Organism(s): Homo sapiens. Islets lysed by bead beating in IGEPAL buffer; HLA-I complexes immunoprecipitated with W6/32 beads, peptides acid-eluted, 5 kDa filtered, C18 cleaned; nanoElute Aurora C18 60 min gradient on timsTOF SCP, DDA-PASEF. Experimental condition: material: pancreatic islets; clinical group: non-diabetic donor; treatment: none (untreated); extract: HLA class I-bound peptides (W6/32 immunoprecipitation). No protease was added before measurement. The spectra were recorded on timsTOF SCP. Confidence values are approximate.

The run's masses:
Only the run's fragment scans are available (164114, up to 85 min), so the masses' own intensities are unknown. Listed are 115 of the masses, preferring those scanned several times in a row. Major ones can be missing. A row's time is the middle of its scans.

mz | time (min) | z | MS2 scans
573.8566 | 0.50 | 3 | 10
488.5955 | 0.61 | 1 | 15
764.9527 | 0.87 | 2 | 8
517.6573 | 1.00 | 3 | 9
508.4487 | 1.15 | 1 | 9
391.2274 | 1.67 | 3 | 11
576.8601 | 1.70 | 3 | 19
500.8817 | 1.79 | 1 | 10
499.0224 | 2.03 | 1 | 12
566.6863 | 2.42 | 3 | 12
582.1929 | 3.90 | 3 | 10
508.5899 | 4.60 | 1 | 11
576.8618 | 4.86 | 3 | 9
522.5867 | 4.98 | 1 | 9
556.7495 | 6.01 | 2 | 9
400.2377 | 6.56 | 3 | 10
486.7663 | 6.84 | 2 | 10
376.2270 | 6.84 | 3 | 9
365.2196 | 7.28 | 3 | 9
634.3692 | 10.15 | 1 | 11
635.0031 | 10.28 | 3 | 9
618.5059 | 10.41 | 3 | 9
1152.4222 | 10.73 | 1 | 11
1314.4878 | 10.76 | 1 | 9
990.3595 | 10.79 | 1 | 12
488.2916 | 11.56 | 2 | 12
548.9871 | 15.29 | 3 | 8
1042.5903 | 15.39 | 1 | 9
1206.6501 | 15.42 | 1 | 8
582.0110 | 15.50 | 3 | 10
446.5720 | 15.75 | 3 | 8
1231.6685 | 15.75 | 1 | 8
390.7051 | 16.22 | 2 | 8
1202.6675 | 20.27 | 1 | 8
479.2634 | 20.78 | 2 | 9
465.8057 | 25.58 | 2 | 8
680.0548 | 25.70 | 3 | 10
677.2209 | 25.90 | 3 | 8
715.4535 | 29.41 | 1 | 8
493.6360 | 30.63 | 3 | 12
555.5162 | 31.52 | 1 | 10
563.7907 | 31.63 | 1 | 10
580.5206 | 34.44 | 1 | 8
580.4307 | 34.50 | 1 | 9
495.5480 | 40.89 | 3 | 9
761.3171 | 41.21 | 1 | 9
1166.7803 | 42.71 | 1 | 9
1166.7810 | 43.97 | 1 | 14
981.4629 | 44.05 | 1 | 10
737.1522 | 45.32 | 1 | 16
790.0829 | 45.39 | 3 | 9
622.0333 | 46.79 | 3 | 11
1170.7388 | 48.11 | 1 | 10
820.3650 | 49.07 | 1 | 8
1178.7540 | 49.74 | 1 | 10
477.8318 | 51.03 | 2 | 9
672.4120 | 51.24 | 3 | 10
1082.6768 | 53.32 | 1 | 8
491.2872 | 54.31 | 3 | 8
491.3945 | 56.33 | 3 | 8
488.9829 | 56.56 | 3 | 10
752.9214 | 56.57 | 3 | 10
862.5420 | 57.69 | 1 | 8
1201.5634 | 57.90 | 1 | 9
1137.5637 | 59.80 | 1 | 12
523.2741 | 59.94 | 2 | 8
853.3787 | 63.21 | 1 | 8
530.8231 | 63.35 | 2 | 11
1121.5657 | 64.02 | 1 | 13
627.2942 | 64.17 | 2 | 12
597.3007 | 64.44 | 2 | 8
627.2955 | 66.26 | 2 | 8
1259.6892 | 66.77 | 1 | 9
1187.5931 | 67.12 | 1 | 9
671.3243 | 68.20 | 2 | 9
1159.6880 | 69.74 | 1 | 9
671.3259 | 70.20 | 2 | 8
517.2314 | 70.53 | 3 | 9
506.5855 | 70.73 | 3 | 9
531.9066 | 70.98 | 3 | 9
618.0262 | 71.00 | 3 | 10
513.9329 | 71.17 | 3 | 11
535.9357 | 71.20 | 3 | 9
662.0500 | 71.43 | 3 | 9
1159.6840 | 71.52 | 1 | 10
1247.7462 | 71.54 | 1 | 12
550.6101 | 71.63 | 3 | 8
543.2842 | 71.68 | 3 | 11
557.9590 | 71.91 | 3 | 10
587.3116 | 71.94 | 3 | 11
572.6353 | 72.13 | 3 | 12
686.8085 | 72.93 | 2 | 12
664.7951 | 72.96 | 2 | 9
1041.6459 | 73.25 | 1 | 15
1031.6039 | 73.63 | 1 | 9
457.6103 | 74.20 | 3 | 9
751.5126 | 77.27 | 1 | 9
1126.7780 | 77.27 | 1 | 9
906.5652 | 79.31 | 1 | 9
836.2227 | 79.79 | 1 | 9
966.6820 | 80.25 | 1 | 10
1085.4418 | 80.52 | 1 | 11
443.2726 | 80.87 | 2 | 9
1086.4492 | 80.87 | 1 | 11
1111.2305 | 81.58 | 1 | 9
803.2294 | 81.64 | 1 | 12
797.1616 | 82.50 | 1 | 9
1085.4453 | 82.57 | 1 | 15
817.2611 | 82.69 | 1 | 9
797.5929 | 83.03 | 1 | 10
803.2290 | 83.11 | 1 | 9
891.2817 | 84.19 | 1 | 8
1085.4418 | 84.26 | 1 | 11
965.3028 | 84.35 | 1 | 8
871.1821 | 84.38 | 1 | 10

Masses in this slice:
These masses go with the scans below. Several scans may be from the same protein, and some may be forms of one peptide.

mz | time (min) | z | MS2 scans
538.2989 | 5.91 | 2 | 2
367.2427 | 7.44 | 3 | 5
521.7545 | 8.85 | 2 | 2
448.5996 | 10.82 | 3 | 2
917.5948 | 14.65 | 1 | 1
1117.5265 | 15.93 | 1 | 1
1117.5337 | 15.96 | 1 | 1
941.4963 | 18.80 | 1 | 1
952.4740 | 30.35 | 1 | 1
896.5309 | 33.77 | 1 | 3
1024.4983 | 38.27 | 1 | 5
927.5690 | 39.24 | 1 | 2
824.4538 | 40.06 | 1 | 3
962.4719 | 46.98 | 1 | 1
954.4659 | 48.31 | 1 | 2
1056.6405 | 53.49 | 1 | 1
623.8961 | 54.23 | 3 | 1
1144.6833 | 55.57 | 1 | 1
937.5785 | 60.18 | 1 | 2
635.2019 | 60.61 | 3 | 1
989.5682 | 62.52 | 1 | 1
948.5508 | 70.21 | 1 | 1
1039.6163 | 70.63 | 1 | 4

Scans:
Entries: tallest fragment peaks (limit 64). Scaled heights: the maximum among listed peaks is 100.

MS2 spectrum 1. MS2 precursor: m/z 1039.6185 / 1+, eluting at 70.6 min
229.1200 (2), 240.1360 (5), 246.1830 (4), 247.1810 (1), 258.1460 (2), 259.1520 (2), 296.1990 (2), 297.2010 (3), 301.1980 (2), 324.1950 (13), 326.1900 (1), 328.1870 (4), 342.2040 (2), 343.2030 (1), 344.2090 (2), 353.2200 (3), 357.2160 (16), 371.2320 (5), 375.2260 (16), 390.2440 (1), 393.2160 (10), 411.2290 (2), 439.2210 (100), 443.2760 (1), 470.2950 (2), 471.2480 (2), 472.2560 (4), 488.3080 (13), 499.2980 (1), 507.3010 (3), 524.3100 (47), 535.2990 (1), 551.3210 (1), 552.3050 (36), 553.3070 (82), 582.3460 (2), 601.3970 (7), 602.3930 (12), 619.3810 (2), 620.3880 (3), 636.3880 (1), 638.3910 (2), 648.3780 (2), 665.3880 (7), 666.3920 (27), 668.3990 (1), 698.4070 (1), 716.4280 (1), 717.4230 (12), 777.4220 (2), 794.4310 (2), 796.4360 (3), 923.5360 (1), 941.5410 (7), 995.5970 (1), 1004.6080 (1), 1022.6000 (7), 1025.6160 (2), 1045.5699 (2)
Interpreted peaks: y2 +KV (246.1830), y3 +E (375.2260), y4 +I (488.3080), y5 +I (601.3970), y6 +D (716.4280), b3 +[Gln->pyro-Glu]-QLV (324.1950), b4 +D (439.2210), b5 +I (552.3050), b6 +I (665.3880), b7 +E (794.4310), y3-18 (357.2160), y4-18 (470.2950), y6-18 (698.4070), b7-17 (777.4220), a3 (296.1990), a4 (411.2290), a5 (524.3100), parent-17 (1022.6000), int(DI) (229.1200), int(EK-18) (240.1360), int(EK) (258.1460), int(LVD) (328.1870), int(DII) (342.2040), int(IEK-18) (353.2200), int(IEK) (371.2320), int(DIIE) (471.2480)
Best hit: [Gln->pyro-Glu]-QLVDIIEKV, probability 99%

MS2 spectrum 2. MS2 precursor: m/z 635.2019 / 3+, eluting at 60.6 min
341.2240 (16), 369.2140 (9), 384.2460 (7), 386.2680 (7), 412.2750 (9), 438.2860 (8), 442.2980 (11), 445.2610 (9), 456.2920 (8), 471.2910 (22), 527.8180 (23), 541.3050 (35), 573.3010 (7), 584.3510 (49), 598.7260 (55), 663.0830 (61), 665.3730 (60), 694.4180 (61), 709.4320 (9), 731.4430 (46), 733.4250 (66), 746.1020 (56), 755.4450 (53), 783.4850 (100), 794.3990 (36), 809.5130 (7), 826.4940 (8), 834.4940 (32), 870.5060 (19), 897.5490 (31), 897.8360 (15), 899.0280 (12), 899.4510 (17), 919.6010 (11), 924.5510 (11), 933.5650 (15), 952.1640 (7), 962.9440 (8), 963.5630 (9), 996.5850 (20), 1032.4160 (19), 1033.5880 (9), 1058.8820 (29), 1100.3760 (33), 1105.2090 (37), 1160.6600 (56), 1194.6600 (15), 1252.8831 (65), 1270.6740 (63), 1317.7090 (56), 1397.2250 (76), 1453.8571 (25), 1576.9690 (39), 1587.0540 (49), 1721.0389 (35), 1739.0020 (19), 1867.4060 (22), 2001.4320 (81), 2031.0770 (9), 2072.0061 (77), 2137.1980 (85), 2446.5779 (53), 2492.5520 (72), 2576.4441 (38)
Interpreted peaks: no ion series assigned
Best hit: not identified

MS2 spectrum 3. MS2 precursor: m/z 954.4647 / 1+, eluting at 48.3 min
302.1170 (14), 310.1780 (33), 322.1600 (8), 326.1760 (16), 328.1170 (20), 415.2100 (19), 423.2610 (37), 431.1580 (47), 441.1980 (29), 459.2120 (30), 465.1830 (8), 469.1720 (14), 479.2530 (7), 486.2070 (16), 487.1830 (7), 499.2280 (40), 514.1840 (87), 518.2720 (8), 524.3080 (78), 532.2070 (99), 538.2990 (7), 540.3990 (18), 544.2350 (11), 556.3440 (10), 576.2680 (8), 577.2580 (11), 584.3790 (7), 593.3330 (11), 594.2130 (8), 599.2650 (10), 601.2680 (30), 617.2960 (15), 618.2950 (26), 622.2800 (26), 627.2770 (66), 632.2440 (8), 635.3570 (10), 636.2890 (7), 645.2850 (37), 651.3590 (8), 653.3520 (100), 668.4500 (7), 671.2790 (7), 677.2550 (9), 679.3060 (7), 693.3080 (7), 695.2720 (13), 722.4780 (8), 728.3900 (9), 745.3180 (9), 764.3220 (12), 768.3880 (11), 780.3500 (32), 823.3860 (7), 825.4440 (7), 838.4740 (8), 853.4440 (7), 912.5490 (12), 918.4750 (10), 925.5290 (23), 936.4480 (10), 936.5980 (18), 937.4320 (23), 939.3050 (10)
Interpreted peaks: y2 +YK (310.1780), y3 +L (423.2610), y4 +T (524.3080), y5 +E (653.3520), y6 +D (768.3880), b2 +WD (302.1170), b3 +E (431.1580), b4 +T (532.2070), b5 +L (645.2850), b5-18 (627.2770), a5 (617.2960), parent-18 (936.4480), parent-17 (937.4320), int(DETL) (459.2120)
Best hit: WDETLYK, probability 90%

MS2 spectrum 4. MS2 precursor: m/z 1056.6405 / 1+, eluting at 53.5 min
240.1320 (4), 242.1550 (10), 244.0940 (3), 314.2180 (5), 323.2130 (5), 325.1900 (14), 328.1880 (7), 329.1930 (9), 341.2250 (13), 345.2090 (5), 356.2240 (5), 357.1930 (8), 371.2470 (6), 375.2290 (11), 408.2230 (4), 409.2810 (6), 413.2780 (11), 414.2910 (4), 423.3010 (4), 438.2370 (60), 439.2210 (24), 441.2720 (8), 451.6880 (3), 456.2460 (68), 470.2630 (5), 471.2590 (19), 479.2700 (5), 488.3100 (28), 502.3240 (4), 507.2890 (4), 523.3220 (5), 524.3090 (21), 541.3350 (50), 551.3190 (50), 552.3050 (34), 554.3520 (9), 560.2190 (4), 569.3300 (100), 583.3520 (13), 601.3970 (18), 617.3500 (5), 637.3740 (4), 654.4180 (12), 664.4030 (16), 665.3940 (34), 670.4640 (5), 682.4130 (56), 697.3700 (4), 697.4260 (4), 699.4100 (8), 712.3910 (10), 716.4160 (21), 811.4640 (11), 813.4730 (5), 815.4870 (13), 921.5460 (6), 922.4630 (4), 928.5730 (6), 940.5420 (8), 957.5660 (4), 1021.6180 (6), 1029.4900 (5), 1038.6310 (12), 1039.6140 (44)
Relative to scan 1, the neutral mass is about 17.02 Da heavier. Shared peaks include that scan's y3, y4, y5 and y6. Shifted by that mass: that scan's b3 to 341.2250, b4 to 456.2460, b5 to 569.3300, b6 to 682.4130, b7 to 811.4640.
Interpreted peaks: y3 +EKV (375.2290), y4 +I (488.3100), y5 +I (601.3970), y6 +D (716.4160), y7 +V (815.4870), y8 +L (928.5730), b2 +QL (242.1550), b3 +V (341.2250), b4 +D (456.2460), b5 +I (569.3300), b6 +I (682.4130), b7 +E (811.4640), y6-17 (699.4100), b4-18 (438.2370), b4-17 (439.2210), b5-18 (551.3190), b5-17 (552.3050), b6-18 (664.4030), b6-17 (665.3940), b8-18 (921.5460), a5 (541.3350), a6 (654.4180), parent-18 (1038.6310), parent-17 (1039.6140), int(LVD) (328.1880), int(IIE) (356.2240), int(LVDI) (441.2720)
Best hit: QLVDIIEKV, probability 99%

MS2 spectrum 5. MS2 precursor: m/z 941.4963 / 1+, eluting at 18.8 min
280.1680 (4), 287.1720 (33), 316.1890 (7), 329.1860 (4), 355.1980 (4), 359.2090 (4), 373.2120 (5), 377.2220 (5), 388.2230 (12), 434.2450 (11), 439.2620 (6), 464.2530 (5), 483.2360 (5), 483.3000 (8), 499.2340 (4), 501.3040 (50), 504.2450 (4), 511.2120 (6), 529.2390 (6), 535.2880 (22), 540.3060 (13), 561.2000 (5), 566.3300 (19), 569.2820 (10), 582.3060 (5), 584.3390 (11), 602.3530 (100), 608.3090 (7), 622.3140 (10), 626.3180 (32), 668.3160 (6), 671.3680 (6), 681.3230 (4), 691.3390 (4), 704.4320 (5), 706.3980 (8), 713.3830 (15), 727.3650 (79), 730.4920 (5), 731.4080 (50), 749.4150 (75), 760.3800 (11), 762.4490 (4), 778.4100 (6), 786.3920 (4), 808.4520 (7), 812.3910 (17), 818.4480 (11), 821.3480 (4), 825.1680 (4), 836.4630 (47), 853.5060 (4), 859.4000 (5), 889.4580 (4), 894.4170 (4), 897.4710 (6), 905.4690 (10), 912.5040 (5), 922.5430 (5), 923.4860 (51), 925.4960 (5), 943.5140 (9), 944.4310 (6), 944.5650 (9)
Interpreted peaks: y6 (626.3180), y7 +T (727.3650), b3 +TIT (316.1890), b4 +G (373.2120), b5 +K (501.3040), b6 +T (602.3530), b7 +F (749.4150), b8 +S (836.4630), y6-18 (608.3090), b4-18 (355.1980), b5-18 (483.3000), b6-18 (584.3390), b7-18 (731.4080), b8-18 (818.4480), a8 (808.4520), parent-18 (923.4860), int(TGK) (287.1720), int(KTF-18) (359.2090), int(KTF) (377.2220), int(TGKT) (388.2230), int(GKTF) (434.2450), int(KTFS) (464.2530)
Best hit: TITGKTFSS, probability 99%

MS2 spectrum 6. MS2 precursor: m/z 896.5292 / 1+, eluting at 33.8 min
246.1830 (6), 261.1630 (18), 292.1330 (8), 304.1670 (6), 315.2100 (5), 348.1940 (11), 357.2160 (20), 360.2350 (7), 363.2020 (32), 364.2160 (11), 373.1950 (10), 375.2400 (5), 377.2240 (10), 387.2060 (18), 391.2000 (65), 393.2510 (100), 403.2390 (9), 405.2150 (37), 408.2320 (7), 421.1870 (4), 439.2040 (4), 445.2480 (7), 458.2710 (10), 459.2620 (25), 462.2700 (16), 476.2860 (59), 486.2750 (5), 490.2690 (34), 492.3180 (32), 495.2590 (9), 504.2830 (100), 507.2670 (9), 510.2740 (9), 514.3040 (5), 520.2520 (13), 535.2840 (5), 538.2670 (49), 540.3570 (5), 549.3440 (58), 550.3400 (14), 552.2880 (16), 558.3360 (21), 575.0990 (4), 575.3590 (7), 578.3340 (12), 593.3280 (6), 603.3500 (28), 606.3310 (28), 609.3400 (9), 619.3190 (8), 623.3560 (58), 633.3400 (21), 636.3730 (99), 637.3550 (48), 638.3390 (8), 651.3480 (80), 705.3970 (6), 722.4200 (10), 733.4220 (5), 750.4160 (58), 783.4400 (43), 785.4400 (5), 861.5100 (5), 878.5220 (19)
Interpreted peaks: y2 +VK (246.1830), y3 +F (393.2510), y4 +V (492.3180), y5 +G (549.3440), y6 +S (636.3730), y7 +F (783.4400), b2 +IF (261.1630), b3 +S (348.1940), b4 +G (405.2150), b5 +V (504.2830), b6 +F (651.3480), b7 +V (750.4160), y3-18 (375.2400), b4-18 (387.2060), b5-18 (486.2750), b6-18 (633.3400), a4 (377.2240), a5 (476.2860), a6 (623.3560), a7 (722.4200), parent-18 (878.5220), int(FSG) (292.1330), int(GVF) (304.1670), int(FSGV) (391.2000), int(GVFV) (403.2390), y5 M+1 (550.3400)
Best hit: IFSGVFVK, probability 99%

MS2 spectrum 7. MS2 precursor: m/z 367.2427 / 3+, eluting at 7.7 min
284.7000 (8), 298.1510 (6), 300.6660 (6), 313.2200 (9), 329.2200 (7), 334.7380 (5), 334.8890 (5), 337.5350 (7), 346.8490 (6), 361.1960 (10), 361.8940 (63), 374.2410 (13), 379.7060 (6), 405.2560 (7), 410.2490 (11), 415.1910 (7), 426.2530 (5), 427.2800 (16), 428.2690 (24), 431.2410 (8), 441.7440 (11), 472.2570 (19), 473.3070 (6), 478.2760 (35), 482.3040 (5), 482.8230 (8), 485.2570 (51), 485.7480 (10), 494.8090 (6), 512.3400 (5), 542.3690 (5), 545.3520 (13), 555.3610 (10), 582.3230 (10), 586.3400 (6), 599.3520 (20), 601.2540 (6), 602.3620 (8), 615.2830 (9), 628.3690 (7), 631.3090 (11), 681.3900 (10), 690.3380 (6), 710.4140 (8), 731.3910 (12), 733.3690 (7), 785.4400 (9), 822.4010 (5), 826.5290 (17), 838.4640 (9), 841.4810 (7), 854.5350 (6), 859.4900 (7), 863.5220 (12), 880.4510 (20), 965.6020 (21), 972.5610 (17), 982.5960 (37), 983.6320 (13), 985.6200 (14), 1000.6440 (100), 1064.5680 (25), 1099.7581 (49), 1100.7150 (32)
Interpreted peaks: y4 (545.3520), b4 (427.2800), b5 +K (555.3610), b6^2 +L (334.7380), b7 +W (854.5350), b8 +K (982.5960), y7-17^2 (428.2690), b4-17 (410.2490), b8-17 (965.6020), b8-18^2 (482.8230)
Best hit: RAAKKLWKV, probability 99%

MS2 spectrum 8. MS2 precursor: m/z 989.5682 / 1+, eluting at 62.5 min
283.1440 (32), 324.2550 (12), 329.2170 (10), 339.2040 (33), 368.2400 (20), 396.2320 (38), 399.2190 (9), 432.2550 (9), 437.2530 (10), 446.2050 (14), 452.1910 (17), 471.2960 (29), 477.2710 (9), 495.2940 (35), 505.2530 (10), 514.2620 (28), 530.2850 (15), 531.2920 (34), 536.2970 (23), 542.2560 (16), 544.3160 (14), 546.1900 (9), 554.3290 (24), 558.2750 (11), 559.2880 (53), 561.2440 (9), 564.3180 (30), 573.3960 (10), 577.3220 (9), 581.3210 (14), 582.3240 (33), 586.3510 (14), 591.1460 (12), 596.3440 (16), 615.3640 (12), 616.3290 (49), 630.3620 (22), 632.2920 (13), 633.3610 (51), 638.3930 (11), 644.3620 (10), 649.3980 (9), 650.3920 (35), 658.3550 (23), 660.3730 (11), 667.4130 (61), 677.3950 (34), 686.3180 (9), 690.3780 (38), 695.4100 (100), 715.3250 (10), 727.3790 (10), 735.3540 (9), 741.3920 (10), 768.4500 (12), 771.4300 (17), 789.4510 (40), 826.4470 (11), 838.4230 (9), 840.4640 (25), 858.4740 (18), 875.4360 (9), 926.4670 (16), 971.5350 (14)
Interpreted peaks: y5 (633.3610), y6 +G (690.3780), y7 +V (789.4510), b6 (582.3240), b7 +I (695.4100), b8 +Y (858.4740), y5-17 (616.3290), b4-18 (339.2040), b6-18 (564.3180), b7-18 (677.3950), b8-18 (840.4640), a6 (554.3290), a7 (667.4130), int(GPQ) (283.1440)
Best hit: SLVGPQIYL, probability 99%

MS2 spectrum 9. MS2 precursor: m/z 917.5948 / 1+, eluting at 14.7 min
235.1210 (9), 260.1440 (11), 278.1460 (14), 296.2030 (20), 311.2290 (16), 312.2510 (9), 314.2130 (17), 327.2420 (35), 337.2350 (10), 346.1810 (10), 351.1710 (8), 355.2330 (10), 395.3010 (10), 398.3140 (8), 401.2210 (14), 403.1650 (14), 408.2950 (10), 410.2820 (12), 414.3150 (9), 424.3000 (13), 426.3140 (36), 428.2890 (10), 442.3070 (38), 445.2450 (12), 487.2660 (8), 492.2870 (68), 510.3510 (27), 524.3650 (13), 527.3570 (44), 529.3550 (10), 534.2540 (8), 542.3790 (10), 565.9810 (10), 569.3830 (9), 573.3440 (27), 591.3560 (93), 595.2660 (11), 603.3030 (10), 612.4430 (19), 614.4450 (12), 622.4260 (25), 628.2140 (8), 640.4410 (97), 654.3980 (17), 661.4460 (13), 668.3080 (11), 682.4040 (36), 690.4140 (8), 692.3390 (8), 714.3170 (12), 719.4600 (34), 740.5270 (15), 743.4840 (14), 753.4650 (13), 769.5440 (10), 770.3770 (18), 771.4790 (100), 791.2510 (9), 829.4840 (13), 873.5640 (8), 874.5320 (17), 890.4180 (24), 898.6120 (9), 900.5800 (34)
Interpreted peaks: y2 +MK (278.1460), y4 +TI (492.2870), y5 +V (591.3560), y6 +K (719.4600), b3 +VVK (327.2420), b4 +V (426.3140), b5 +T (527.3570), b6 +I (640.4410), b7 +M (771.4790), y2-18 (260.1440), y5-18 (573.3440), b4-18 (408.2950), b6-18 (622.4260), b7-18 (753.4650), a4 (398.3140), a6 (612.4430), a7 (743.4840), parent-17 (900.5800), int(VTI-18) (296.2030), int(VTI) (314.2130), int(TIM) (346.1810), int(VKVT) (428.2890), int(KVTI) (442.3070), int(VTIM) (445.2450)
Best hit: VVKVTIMK, probability 99%

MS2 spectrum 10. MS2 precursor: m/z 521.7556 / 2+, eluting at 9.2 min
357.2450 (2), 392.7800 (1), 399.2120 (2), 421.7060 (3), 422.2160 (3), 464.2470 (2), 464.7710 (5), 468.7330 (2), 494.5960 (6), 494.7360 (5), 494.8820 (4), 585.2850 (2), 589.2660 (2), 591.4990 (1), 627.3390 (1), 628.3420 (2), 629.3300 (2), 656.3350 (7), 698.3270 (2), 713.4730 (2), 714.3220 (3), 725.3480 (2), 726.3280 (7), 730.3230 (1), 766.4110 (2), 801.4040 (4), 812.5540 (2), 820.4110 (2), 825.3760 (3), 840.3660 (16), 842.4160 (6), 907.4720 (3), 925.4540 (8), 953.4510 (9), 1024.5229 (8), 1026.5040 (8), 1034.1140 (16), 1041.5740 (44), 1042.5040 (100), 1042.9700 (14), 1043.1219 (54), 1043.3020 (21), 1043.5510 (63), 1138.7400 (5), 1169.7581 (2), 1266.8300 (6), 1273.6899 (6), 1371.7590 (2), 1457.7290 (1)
Interpreted peaks: y5 (585.2850), y6 +E (714.3220), y7 +K (842.4160), y7^2 (421.7060), b5 (589.2660), b6 +H (726.3280), b7 +N (840.3660), b8 +L (953.4510), a6 (698.3270), a8 (925.4540), parent (1042.5040)
Best hit: AEKEMHNLA, probability 90%

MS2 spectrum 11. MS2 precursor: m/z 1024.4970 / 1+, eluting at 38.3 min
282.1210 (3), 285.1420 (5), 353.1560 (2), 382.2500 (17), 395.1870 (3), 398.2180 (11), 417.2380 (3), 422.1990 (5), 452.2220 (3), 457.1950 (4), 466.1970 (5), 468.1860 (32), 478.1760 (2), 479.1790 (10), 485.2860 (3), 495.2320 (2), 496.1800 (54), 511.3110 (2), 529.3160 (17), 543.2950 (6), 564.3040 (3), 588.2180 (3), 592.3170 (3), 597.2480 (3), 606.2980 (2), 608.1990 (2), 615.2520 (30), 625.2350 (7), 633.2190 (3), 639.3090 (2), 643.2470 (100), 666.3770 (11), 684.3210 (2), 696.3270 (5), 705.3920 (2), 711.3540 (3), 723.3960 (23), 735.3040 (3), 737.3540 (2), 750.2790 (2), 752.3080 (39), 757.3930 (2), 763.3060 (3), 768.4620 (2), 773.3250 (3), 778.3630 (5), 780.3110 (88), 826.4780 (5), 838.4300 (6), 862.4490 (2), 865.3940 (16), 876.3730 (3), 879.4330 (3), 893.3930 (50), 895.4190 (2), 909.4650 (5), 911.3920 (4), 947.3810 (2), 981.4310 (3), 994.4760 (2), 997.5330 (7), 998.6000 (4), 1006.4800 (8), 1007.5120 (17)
Interpreted peaks: y3 +HLI (382.2500), y4 +F (529.3160), y5 +H (666.3770), y6 +G (723.3960), y7 +D (838.4300), y8 +A (909.4650), b5 (496.1800), b6 +F (643.2470), b7 +H (780.3110), b8 +L (893.3930), y4-18 (511.3110), b5-18 (478.1760), b6-18 (625.2350), a5 (468.1860), a6 (615.2520), a7 (752.3080), a8 (865.3940), parent-18 (1006.4800), int(FHL) (398.2180), int(HFH) (422.1990)
Best hit: DADGHFHLI, probability 99%

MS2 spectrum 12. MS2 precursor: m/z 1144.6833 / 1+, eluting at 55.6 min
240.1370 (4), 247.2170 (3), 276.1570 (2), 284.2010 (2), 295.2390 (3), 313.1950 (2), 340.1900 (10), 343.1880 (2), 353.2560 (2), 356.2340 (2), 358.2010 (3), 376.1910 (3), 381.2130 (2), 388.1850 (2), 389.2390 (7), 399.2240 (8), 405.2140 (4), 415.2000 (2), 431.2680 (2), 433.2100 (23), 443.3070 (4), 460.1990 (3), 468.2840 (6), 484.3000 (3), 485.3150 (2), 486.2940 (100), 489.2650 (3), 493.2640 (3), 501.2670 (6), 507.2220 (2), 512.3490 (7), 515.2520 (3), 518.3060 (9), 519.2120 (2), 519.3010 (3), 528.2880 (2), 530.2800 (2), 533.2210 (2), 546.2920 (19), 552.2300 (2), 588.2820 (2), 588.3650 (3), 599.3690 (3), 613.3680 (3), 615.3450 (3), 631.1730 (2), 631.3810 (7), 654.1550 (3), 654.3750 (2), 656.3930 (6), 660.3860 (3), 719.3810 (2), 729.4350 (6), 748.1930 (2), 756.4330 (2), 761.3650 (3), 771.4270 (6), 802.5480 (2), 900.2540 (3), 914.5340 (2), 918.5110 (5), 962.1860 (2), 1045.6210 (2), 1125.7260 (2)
Interpreted peaks: y2 +EK (276.1570), y3 +L (389.2390), y4 +P (486.2940), y5 +I (599.3690), y6 +G (656.3930), y7 +D (771.4270), y8 +F (918.5110), b4 (489.2650), b5 +G (546.2920), b7 +IP (756.4330), y4-18 (468.2840), b5-18 (528.2880), a5 (518.3060), int(PLE) (340.1900), int(LFD) (376.1910), int(LFDG) (433.2100), a5 M+1 (519.3010)
Best hit: ILFDGIPLEK, probability 99%

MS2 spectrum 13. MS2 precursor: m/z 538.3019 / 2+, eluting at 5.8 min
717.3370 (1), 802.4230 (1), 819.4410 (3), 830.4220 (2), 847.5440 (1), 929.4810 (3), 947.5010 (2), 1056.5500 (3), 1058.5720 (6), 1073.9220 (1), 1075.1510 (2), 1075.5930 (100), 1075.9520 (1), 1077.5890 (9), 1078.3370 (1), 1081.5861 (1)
Interpreted peaks: y7 (819.4410), y8 +Q (947.5010), b6 (717.3370), b7 +I (830.4220), y7-17 (802.4230), parent (1075.5930)
Best hit: KQNSQMIVK, probability 90%

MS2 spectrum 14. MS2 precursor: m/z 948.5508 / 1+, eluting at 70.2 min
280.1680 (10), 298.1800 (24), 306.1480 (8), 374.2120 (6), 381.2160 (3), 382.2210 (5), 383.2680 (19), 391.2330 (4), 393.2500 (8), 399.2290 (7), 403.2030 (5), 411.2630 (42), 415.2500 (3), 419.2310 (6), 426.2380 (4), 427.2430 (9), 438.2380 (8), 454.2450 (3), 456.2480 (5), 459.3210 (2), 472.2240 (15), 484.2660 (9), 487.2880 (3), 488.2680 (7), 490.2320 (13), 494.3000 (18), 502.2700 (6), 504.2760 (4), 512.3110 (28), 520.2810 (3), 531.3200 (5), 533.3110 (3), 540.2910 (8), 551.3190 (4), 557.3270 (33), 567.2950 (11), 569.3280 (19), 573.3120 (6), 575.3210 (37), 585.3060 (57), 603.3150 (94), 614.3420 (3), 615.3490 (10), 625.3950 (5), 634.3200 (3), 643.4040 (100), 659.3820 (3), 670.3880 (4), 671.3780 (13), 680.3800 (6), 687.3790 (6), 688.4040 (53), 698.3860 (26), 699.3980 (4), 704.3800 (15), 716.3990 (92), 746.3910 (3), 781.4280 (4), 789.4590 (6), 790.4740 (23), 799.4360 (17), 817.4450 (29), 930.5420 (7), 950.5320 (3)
Interpreted peaks: y4 (459.3210), y6 +PS (643.4040), y7 +F (790.4740), b3 +TGF (306.1480), b4 +P (403.2030), b5 +S (490.2320), b6 +L (603.3150), b7 +I (716.3990), b8 +T (817.4450), y6-18 (625.3950), b5-18 (472.2240), b6-18 (585.3060), b7-18 (698.3860), b8-18 (799.4360), a6 (575.3210), a7 (688.4040), a8 (789.4590), parent-18 (930.5420), int(PSL-18) (280.1680), int(PSL) (298.1800), int(PSLI) (411.2630), int(SLIT) (415.2500), int(PSLIT) (512.3110), b7-18 M+1 (699.3980)
Best hit: TGFPSLITI, probability 99%

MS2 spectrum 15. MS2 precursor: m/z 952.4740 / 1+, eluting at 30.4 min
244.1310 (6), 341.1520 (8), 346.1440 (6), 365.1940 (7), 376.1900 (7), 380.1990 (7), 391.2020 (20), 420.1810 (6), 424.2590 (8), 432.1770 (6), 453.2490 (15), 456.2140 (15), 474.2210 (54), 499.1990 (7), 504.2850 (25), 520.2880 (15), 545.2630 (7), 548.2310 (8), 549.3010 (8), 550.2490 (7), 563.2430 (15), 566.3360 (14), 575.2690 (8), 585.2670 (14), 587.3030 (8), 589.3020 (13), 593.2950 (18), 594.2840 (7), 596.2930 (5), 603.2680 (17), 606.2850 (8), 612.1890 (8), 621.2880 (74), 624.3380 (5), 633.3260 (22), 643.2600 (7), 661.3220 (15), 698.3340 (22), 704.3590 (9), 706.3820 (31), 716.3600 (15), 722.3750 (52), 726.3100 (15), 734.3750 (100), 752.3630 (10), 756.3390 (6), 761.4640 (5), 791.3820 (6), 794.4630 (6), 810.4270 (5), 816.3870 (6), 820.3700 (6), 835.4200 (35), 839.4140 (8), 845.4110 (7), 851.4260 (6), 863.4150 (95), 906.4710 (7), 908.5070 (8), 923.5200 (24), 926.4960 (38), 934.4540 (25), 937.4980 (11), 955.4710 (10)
Interpreted peaks: y5 (594.2840), y6 +K (722.3750), y7 +E (851.4260), b4 (474.2210), b5 +F (621.2880), b6 +L (734.3750), b7 +E (863.4150), y6-18 (704.3590), b4-18 (456.2140), b5-18 (603.2680), b6-18 (716.3600), b7-18 (845.4110), a5 (593.2950), a6 (706.3820), a7 (835.4200), parent-18 (934.4540), int(KD) (244.1310), int(DFL) (376.1900), int(KDF) (391.2020), int(KDFL) (504.2850)
Best hit: TEKDFLEA, probability 98%

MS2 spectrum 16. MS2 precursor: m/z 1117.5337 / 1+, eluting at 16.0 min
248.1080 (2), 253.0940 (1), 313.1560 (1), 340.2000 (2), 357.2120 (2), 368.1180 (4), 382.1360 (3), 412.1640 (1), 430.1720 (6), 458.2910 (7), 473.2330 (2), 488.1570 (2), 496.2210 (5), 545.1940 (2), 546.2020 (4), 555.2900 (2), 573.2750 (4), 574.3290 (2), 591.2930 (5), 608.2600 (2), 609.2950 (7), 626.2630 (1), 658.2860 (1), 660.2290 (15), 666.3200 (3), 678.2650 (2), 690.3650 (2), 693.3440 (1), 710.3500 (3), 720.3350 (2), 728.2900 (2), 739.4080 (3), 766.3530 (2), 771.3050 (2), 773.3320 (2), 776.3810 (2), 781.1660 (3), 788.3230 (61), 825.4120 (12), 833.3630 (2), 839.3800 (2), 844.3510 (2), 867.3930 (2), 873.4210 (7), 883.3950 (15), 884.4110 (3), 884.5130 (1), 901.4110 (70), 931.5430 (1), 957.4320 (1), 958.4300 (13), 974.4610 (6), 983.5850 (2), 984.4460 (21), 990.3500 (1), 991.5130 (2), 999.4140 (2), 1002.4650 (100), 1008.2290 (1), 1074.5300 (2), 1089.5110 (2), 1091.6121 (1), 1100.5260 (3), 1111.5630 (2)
Interpreted peaks: y4 (458.2910), y7 +HDD (825.4120), b3 +YEH (430.1720), b4 +D (545.1940), b5 +D (660.2290), b6 +K (788.3230), b7 +L (901.4110), b8 +T (1002.4650), b6-17 (771.3050), b7-18 (883.3950), b8-18 (984.4460), a7 (873.4210), a8 (974.4610), int(HD) (253.0940), int(DKL) (357.2120), int(HDD) (368.1180), int(EHD) (382.1360), int(HDDK) (496.2210), b7-18 M+1 (884.4110)
Best hit: YEHDDKLTP, probability 99%

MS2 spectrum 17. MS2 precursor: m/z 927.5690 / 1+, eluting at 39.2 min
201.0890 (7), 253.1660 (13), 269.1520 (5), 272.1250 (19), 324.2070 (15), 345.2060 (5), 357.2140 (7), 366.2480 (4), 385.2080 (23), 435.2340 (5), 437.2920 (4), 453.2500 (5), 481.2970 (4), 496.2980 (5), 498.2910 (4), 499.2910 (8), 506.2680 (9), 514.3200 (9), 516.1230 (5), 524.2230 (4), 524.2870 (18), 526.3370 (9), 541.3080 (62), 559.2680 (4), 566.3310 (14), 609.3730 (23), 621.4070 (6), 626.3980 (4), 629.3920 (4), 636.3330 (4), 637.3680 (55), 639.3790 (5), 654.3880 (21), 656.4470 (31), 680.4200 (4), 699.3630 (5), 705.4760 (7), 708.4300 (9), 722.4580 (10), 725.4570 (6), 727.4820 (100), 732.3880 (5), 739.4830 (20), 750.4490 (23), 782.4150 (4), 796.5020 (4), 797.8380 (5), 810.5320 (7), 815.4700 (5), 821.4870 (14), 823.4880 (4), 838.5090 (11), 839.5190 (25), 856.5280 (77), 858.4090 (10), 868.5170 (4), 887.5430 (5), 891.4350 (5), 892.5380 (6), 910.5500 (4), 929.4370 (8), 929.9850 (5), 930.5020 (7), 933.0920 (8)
Interpreted peaks: y6 (656.4470), y7 +A (727.4820), y8 +E (856.5280), b2 +AE (201.0890), b3 +A (272.1250), b4 +I (385.2080), b5 +R (541.3080), b6 +I (654.3880), b8 +LA (838.5090), y5-17 (526.3370), b5-17 (524.2870), b6-17 (637.3680), b7-17 (750.4490), b8-17 (821.4870), a4 (357.2140), a6 (626.3980), parent-17 (910.5500)
Best hit: AEAIRILAA, probability 99%

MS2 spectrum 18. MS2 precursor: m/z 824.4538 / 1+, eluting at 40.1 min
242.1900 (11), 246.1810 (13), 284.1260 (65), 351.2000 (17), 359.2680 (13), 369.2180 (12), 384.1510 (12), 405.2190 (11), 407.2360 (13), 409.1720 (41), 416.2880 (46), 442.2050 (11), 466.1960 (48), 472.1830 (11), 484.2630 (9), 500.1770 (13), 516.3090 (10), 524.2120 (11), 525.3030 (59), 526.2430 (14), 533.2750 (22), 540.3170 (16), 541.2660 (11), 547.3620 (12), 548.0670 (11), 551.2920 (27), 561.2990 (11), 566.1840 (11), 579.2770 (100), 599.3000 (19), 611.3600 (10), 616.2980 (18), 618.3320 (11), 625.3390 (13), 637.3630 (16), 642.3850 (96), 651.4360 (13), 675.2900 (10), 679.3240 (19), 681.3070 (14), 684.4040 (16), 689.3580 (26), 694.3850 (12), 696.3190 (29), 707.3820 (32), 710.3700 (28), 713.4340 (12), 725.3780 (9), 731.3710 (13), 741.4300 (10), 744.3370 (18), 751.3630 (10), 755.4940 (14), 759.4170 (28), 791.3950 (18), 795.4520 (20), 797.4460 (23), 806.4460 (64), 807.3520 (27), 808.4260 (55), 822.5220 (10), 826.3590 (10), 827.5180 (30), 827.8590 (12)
Interpreted peaks: y2 +KV (246.1810), y3 +L (359.2680), y4 +G (416.2880), y6 +PE (642.3850), y7 +A (713.4340), b4 (409.1720), b5 +G (466.1960), b6 +L (579.2770), b7 +K (707.3820), b7-18 (689.3580), a6 (551.2920), parent-18 (806.4460), int(PEG) (284.1260), int(PEGLK) (525.3030)
Best hit: [Gln->pyro-Glu]-QAPEGLKV, probability 99%

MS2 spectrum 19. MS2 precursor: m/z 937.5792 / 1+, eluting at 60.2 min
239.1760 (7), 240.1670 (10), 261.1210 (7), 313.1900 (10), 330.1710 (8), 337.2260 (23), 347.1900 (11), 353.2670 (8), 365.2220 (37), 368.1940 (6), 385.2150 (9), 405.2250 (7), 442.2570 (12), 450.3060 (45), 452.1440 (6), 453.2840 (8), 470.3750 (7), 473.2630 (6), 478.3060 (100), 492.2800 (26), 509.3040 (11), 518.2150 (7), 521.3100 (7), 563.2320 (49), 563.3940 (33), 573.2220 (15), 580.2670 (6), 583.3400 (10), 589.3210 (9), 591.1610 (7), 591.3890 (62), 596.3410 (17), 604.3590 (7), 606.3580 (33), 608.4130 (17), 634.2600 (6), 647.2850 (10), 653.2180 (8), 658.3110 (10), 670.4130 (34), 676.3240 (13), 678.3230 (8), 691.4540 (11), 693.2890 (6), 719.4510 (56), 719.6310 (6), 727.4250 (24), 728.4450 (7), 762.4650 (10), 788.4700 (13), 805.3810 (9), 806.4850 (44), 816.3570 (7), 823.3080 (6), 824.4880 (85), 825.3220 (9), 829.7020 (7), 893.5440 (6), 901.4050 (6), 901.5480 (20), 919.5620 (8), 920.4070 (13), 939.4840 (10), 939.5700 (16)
Interpreted peaks: y3 +QSI (347.1900), y6 +PIL (670.4130), y7 +G (727.4250), y8 +P (824.4880), b4 (365.2220), b5 +I (478.3060), b6 +L (591.3890), b7 +Q (719.4510), b8 +S (806.4850), y4-18 (442.2570), b8-18 (788.4700), a3 (240.1670), a4 (337.2260), a5 (450.3060), a6 (563.3940), a7 (691.4540), parent-18 (919.5620), int(PGPILQ) (606.3580)
Best hit: LPGPILQSI, probability 99%

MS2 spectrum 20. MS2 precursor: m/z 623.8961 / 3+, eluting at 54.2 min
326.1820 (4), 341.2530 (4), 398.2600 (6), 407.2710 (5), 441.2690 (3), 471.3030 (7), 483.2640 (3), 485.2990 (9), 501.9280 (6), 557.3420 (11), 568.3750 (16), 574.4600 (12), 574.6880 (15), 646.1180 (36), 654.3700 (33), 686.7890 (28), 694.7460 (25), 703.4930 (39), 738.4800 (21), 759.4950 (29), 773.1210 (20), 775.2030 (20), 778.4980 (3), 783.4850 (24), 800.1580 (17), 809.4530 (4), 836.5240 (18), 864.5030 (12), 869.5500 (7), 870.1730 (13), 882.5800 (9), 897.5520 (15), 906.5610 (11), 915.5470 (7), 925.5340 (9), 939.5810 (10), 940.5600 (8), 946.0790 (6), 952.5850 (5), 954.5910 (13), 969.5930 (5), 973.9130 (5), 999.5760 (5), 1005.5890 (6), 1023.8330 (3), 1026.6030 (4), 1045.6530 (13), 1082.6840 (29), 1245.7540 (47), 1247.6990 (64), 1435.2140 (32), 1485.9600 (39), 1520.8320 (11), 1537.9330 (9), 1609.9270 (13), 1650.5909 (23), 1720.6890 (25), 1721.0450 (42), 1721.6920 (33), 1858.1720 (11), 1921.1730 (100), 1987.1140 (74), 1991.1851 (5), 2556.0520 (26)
Interpreted peaks: no ion series assigned
Best hit: not identified

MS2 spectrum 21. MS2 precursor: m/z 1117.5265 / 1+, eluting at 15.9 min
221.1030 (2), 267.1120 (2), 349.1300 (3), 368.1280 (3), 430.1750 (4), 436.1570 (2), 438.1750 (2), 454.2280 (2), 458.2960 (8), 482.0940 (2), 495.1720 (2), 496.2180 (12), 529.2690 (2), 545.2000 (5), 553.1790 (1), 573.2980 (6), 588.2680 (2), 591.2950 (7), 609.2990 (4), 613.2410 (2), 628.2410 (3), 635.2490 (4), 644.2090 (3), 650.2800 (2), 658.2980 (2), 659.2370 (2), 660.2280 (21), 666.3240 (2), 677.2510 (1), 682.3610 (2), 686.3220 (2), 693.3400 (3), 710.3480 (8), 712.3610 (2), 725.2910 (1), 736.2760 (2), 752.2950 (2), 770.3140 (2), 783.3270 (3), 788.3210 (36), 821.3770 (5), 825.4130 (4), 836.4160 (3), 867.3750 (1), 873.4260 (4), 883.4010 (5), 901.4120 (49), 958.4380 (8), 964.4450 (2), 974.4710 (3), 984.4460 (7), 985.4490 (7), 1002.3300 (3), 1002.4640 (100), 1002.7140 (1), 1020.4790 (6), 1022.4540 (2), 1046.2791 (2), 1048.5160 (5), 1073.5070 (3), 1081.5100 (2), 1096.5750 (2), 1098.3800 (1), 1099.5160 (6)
Same precursor as scan 16 and at about the same time. Recurring here: scan 16's b3, b4, b5, b6, b7, b8, y4 and y7.
Interpreted peaks: y4 (458.2960), y7 +HDD (825.4130), b3 +YEH (430.1750), b4 +D (545.2000), b5 +D (660.2280), b6 +K (788.3210), b7 +L (901.4120), b8 +T (1002.4640), b6-18 (770.3140), b7-18 (883.4010), b8-18 (984.4460), b8-17 (985.4490), a8 (974.4710), parent-18 (1099.5160), int(EH) (267.1120), int(HDDK) (496.2180)
Best hit: YEHDDKLTP, probability 99%

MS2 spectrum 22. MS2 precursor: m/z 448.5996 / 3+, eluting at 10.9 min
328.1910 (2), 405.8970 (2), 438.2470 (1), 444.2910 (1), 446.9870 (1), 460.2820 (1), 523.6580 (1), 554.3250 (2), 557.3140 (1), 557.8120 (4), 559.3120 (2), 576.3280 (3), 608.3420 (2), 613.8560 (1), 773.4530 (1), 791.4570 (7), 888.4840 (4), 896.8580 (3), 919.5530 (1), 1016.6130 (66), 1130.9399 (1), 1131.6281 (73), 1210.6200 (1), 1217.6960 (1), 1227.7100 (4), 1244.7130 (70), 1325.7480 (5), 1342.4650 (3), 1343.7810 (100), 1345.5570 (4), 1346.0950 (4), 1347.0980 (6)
Interpreted peaks: y4 (576.3280), y6 +SK (791.4570), y7 +K (919.5530), y7^2 (460.2820), y8 +P (1016.6130), y9 +D (1131.6281), y10 +L (1244.7130), b3 +VLD (328.1910), y4-17 (559.3120), y6-18 (773.4530), y9-18^2 (557.3140), y9-17^2 (557.8120), y10-17 (1227.7100), y10-18^2 (613.8560), parent (1343.7810)
Best hit: VLDPKSKWRSK, probability 99%

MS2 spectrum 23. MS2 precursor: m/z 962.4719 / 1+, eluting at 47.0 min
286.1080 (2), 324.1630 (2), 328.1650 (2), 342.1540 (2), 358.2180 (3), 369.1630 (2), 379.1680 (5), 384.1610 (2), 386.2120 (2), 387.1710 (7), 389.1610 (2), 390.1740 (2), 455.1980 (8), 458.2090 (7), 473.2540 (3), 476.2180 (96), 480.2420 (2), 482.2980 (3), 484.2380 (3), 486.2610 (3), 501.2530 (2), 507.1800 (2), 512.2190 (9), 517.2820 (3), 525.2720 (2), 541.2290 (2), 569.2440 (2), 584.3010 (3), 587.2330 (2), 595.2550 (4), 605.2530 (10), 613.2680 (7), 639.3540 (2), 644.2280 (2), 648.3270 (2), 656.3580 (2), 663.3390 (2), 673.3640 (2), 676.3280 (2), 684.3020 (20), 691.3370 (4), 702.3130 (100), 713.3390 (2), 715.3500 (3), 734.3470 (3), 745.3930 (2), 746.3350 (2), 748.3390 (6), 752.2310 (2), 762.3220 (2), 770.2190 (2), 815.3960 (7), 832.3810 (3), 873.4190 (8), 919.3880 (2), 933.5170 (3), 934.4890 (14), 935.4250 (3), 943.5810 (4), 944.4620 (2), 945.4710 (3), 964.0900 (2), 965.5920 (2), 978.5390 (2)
Interpreted peaks: y4 (379.1680), y5 +P (476.2180), y6 +E (605.2530), y7 +P (702.3130), y8 +L (815.3960), b3 +FLP (358.2180), b5 +EP (584.3010), b6 +M (715.3500), b8 +GT (873.4190), y5-18 (458.2090), y7-18 (684.3020), parent-18 (944.4620), int(PMGT) (387.1710), int(PEPM) (455.1980), int(PEPMG) (512.2190), int(PEPMGT) (613.2680), parent-18 M+1 (945.4710)
Best hit: FLPEPMGTA, probability 99%

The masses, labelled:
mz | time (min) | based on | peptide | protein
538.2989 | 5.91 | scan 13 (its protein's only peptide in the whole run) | KQNSQMIVK | MYO18A (rests on one peptide)
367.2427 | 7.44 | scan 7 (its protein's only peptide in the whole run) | RAAKKLWKV | EPB41 (rests on one peptide)
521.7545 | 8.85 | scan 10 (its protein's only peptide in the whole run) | AEKEMHNLA | RIOK3 (rests on one peptide)
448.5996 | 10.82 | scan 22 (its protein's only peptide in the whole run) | VLDPKSKWRSK | CHID1 (rests on one peptide)
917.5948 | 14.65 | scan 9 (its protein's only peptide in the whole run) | VVKVTIMK | ZCRB1 (rests on one peptide)
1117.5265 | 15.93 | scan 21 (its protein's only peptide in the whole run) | YEHDDKLTP | RDX (rests on one peptide)
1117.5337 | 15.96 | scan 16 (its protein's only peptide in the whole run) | YEHDDKLTP | RDX (rests on one peptide)
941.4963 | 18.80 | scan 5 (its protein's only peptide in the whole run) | TITGKTFSS | ARPC2 (rests on one peptide)
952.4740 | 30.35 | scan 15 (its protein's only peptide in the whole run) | TEKDFLEA | PSMC2 (rests on one peptide)
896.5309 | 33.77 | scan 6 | IFSGVFVK | RPL7L1
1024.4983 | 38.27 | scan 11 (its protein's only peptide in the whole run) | DADGHFHLI | PGM3 (rests on one peptide)
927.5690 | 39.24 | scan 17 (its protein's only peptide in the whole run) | AEAIRILAA | STOML2 (rests on one peptide)
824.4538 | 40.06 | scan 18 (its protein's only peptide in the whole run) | [Gln->pyro-Glu]-QAPEGLKV | ZNF609 (rests on one peptide)
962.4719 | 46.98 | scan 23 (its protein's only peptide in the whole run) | FLPEPMGTA | BSG (rests on one peptide)
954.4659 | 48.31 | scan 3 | WDETLYK | -
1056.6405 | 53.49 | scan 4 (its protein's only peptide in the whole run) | QLVDIIEKV | PSME3 (rests on one peptide)
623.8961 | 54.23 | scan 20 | not assigned | -
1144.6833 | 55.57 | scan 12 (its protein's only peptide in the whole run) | ILFDGIPLEK | MMUT (rests on one peptide)
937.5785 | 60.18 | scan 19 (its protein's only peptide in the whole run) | LPGPILQSI | LRRC41 (rests on one peptide)
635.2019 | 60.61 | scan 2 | not assigned | -
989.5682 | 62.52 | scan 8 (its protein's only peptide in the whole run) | SLVGPQIYL | DENND4A (rests on one peptide)
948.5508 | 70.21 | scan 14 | TGFPSLITI | PPP3CA (or a close relative)
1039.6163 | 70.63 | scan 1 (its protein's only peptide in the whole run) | [Gln->pyro-Glu]-QLVDIIEKV | PSME3 (rests on one peptide)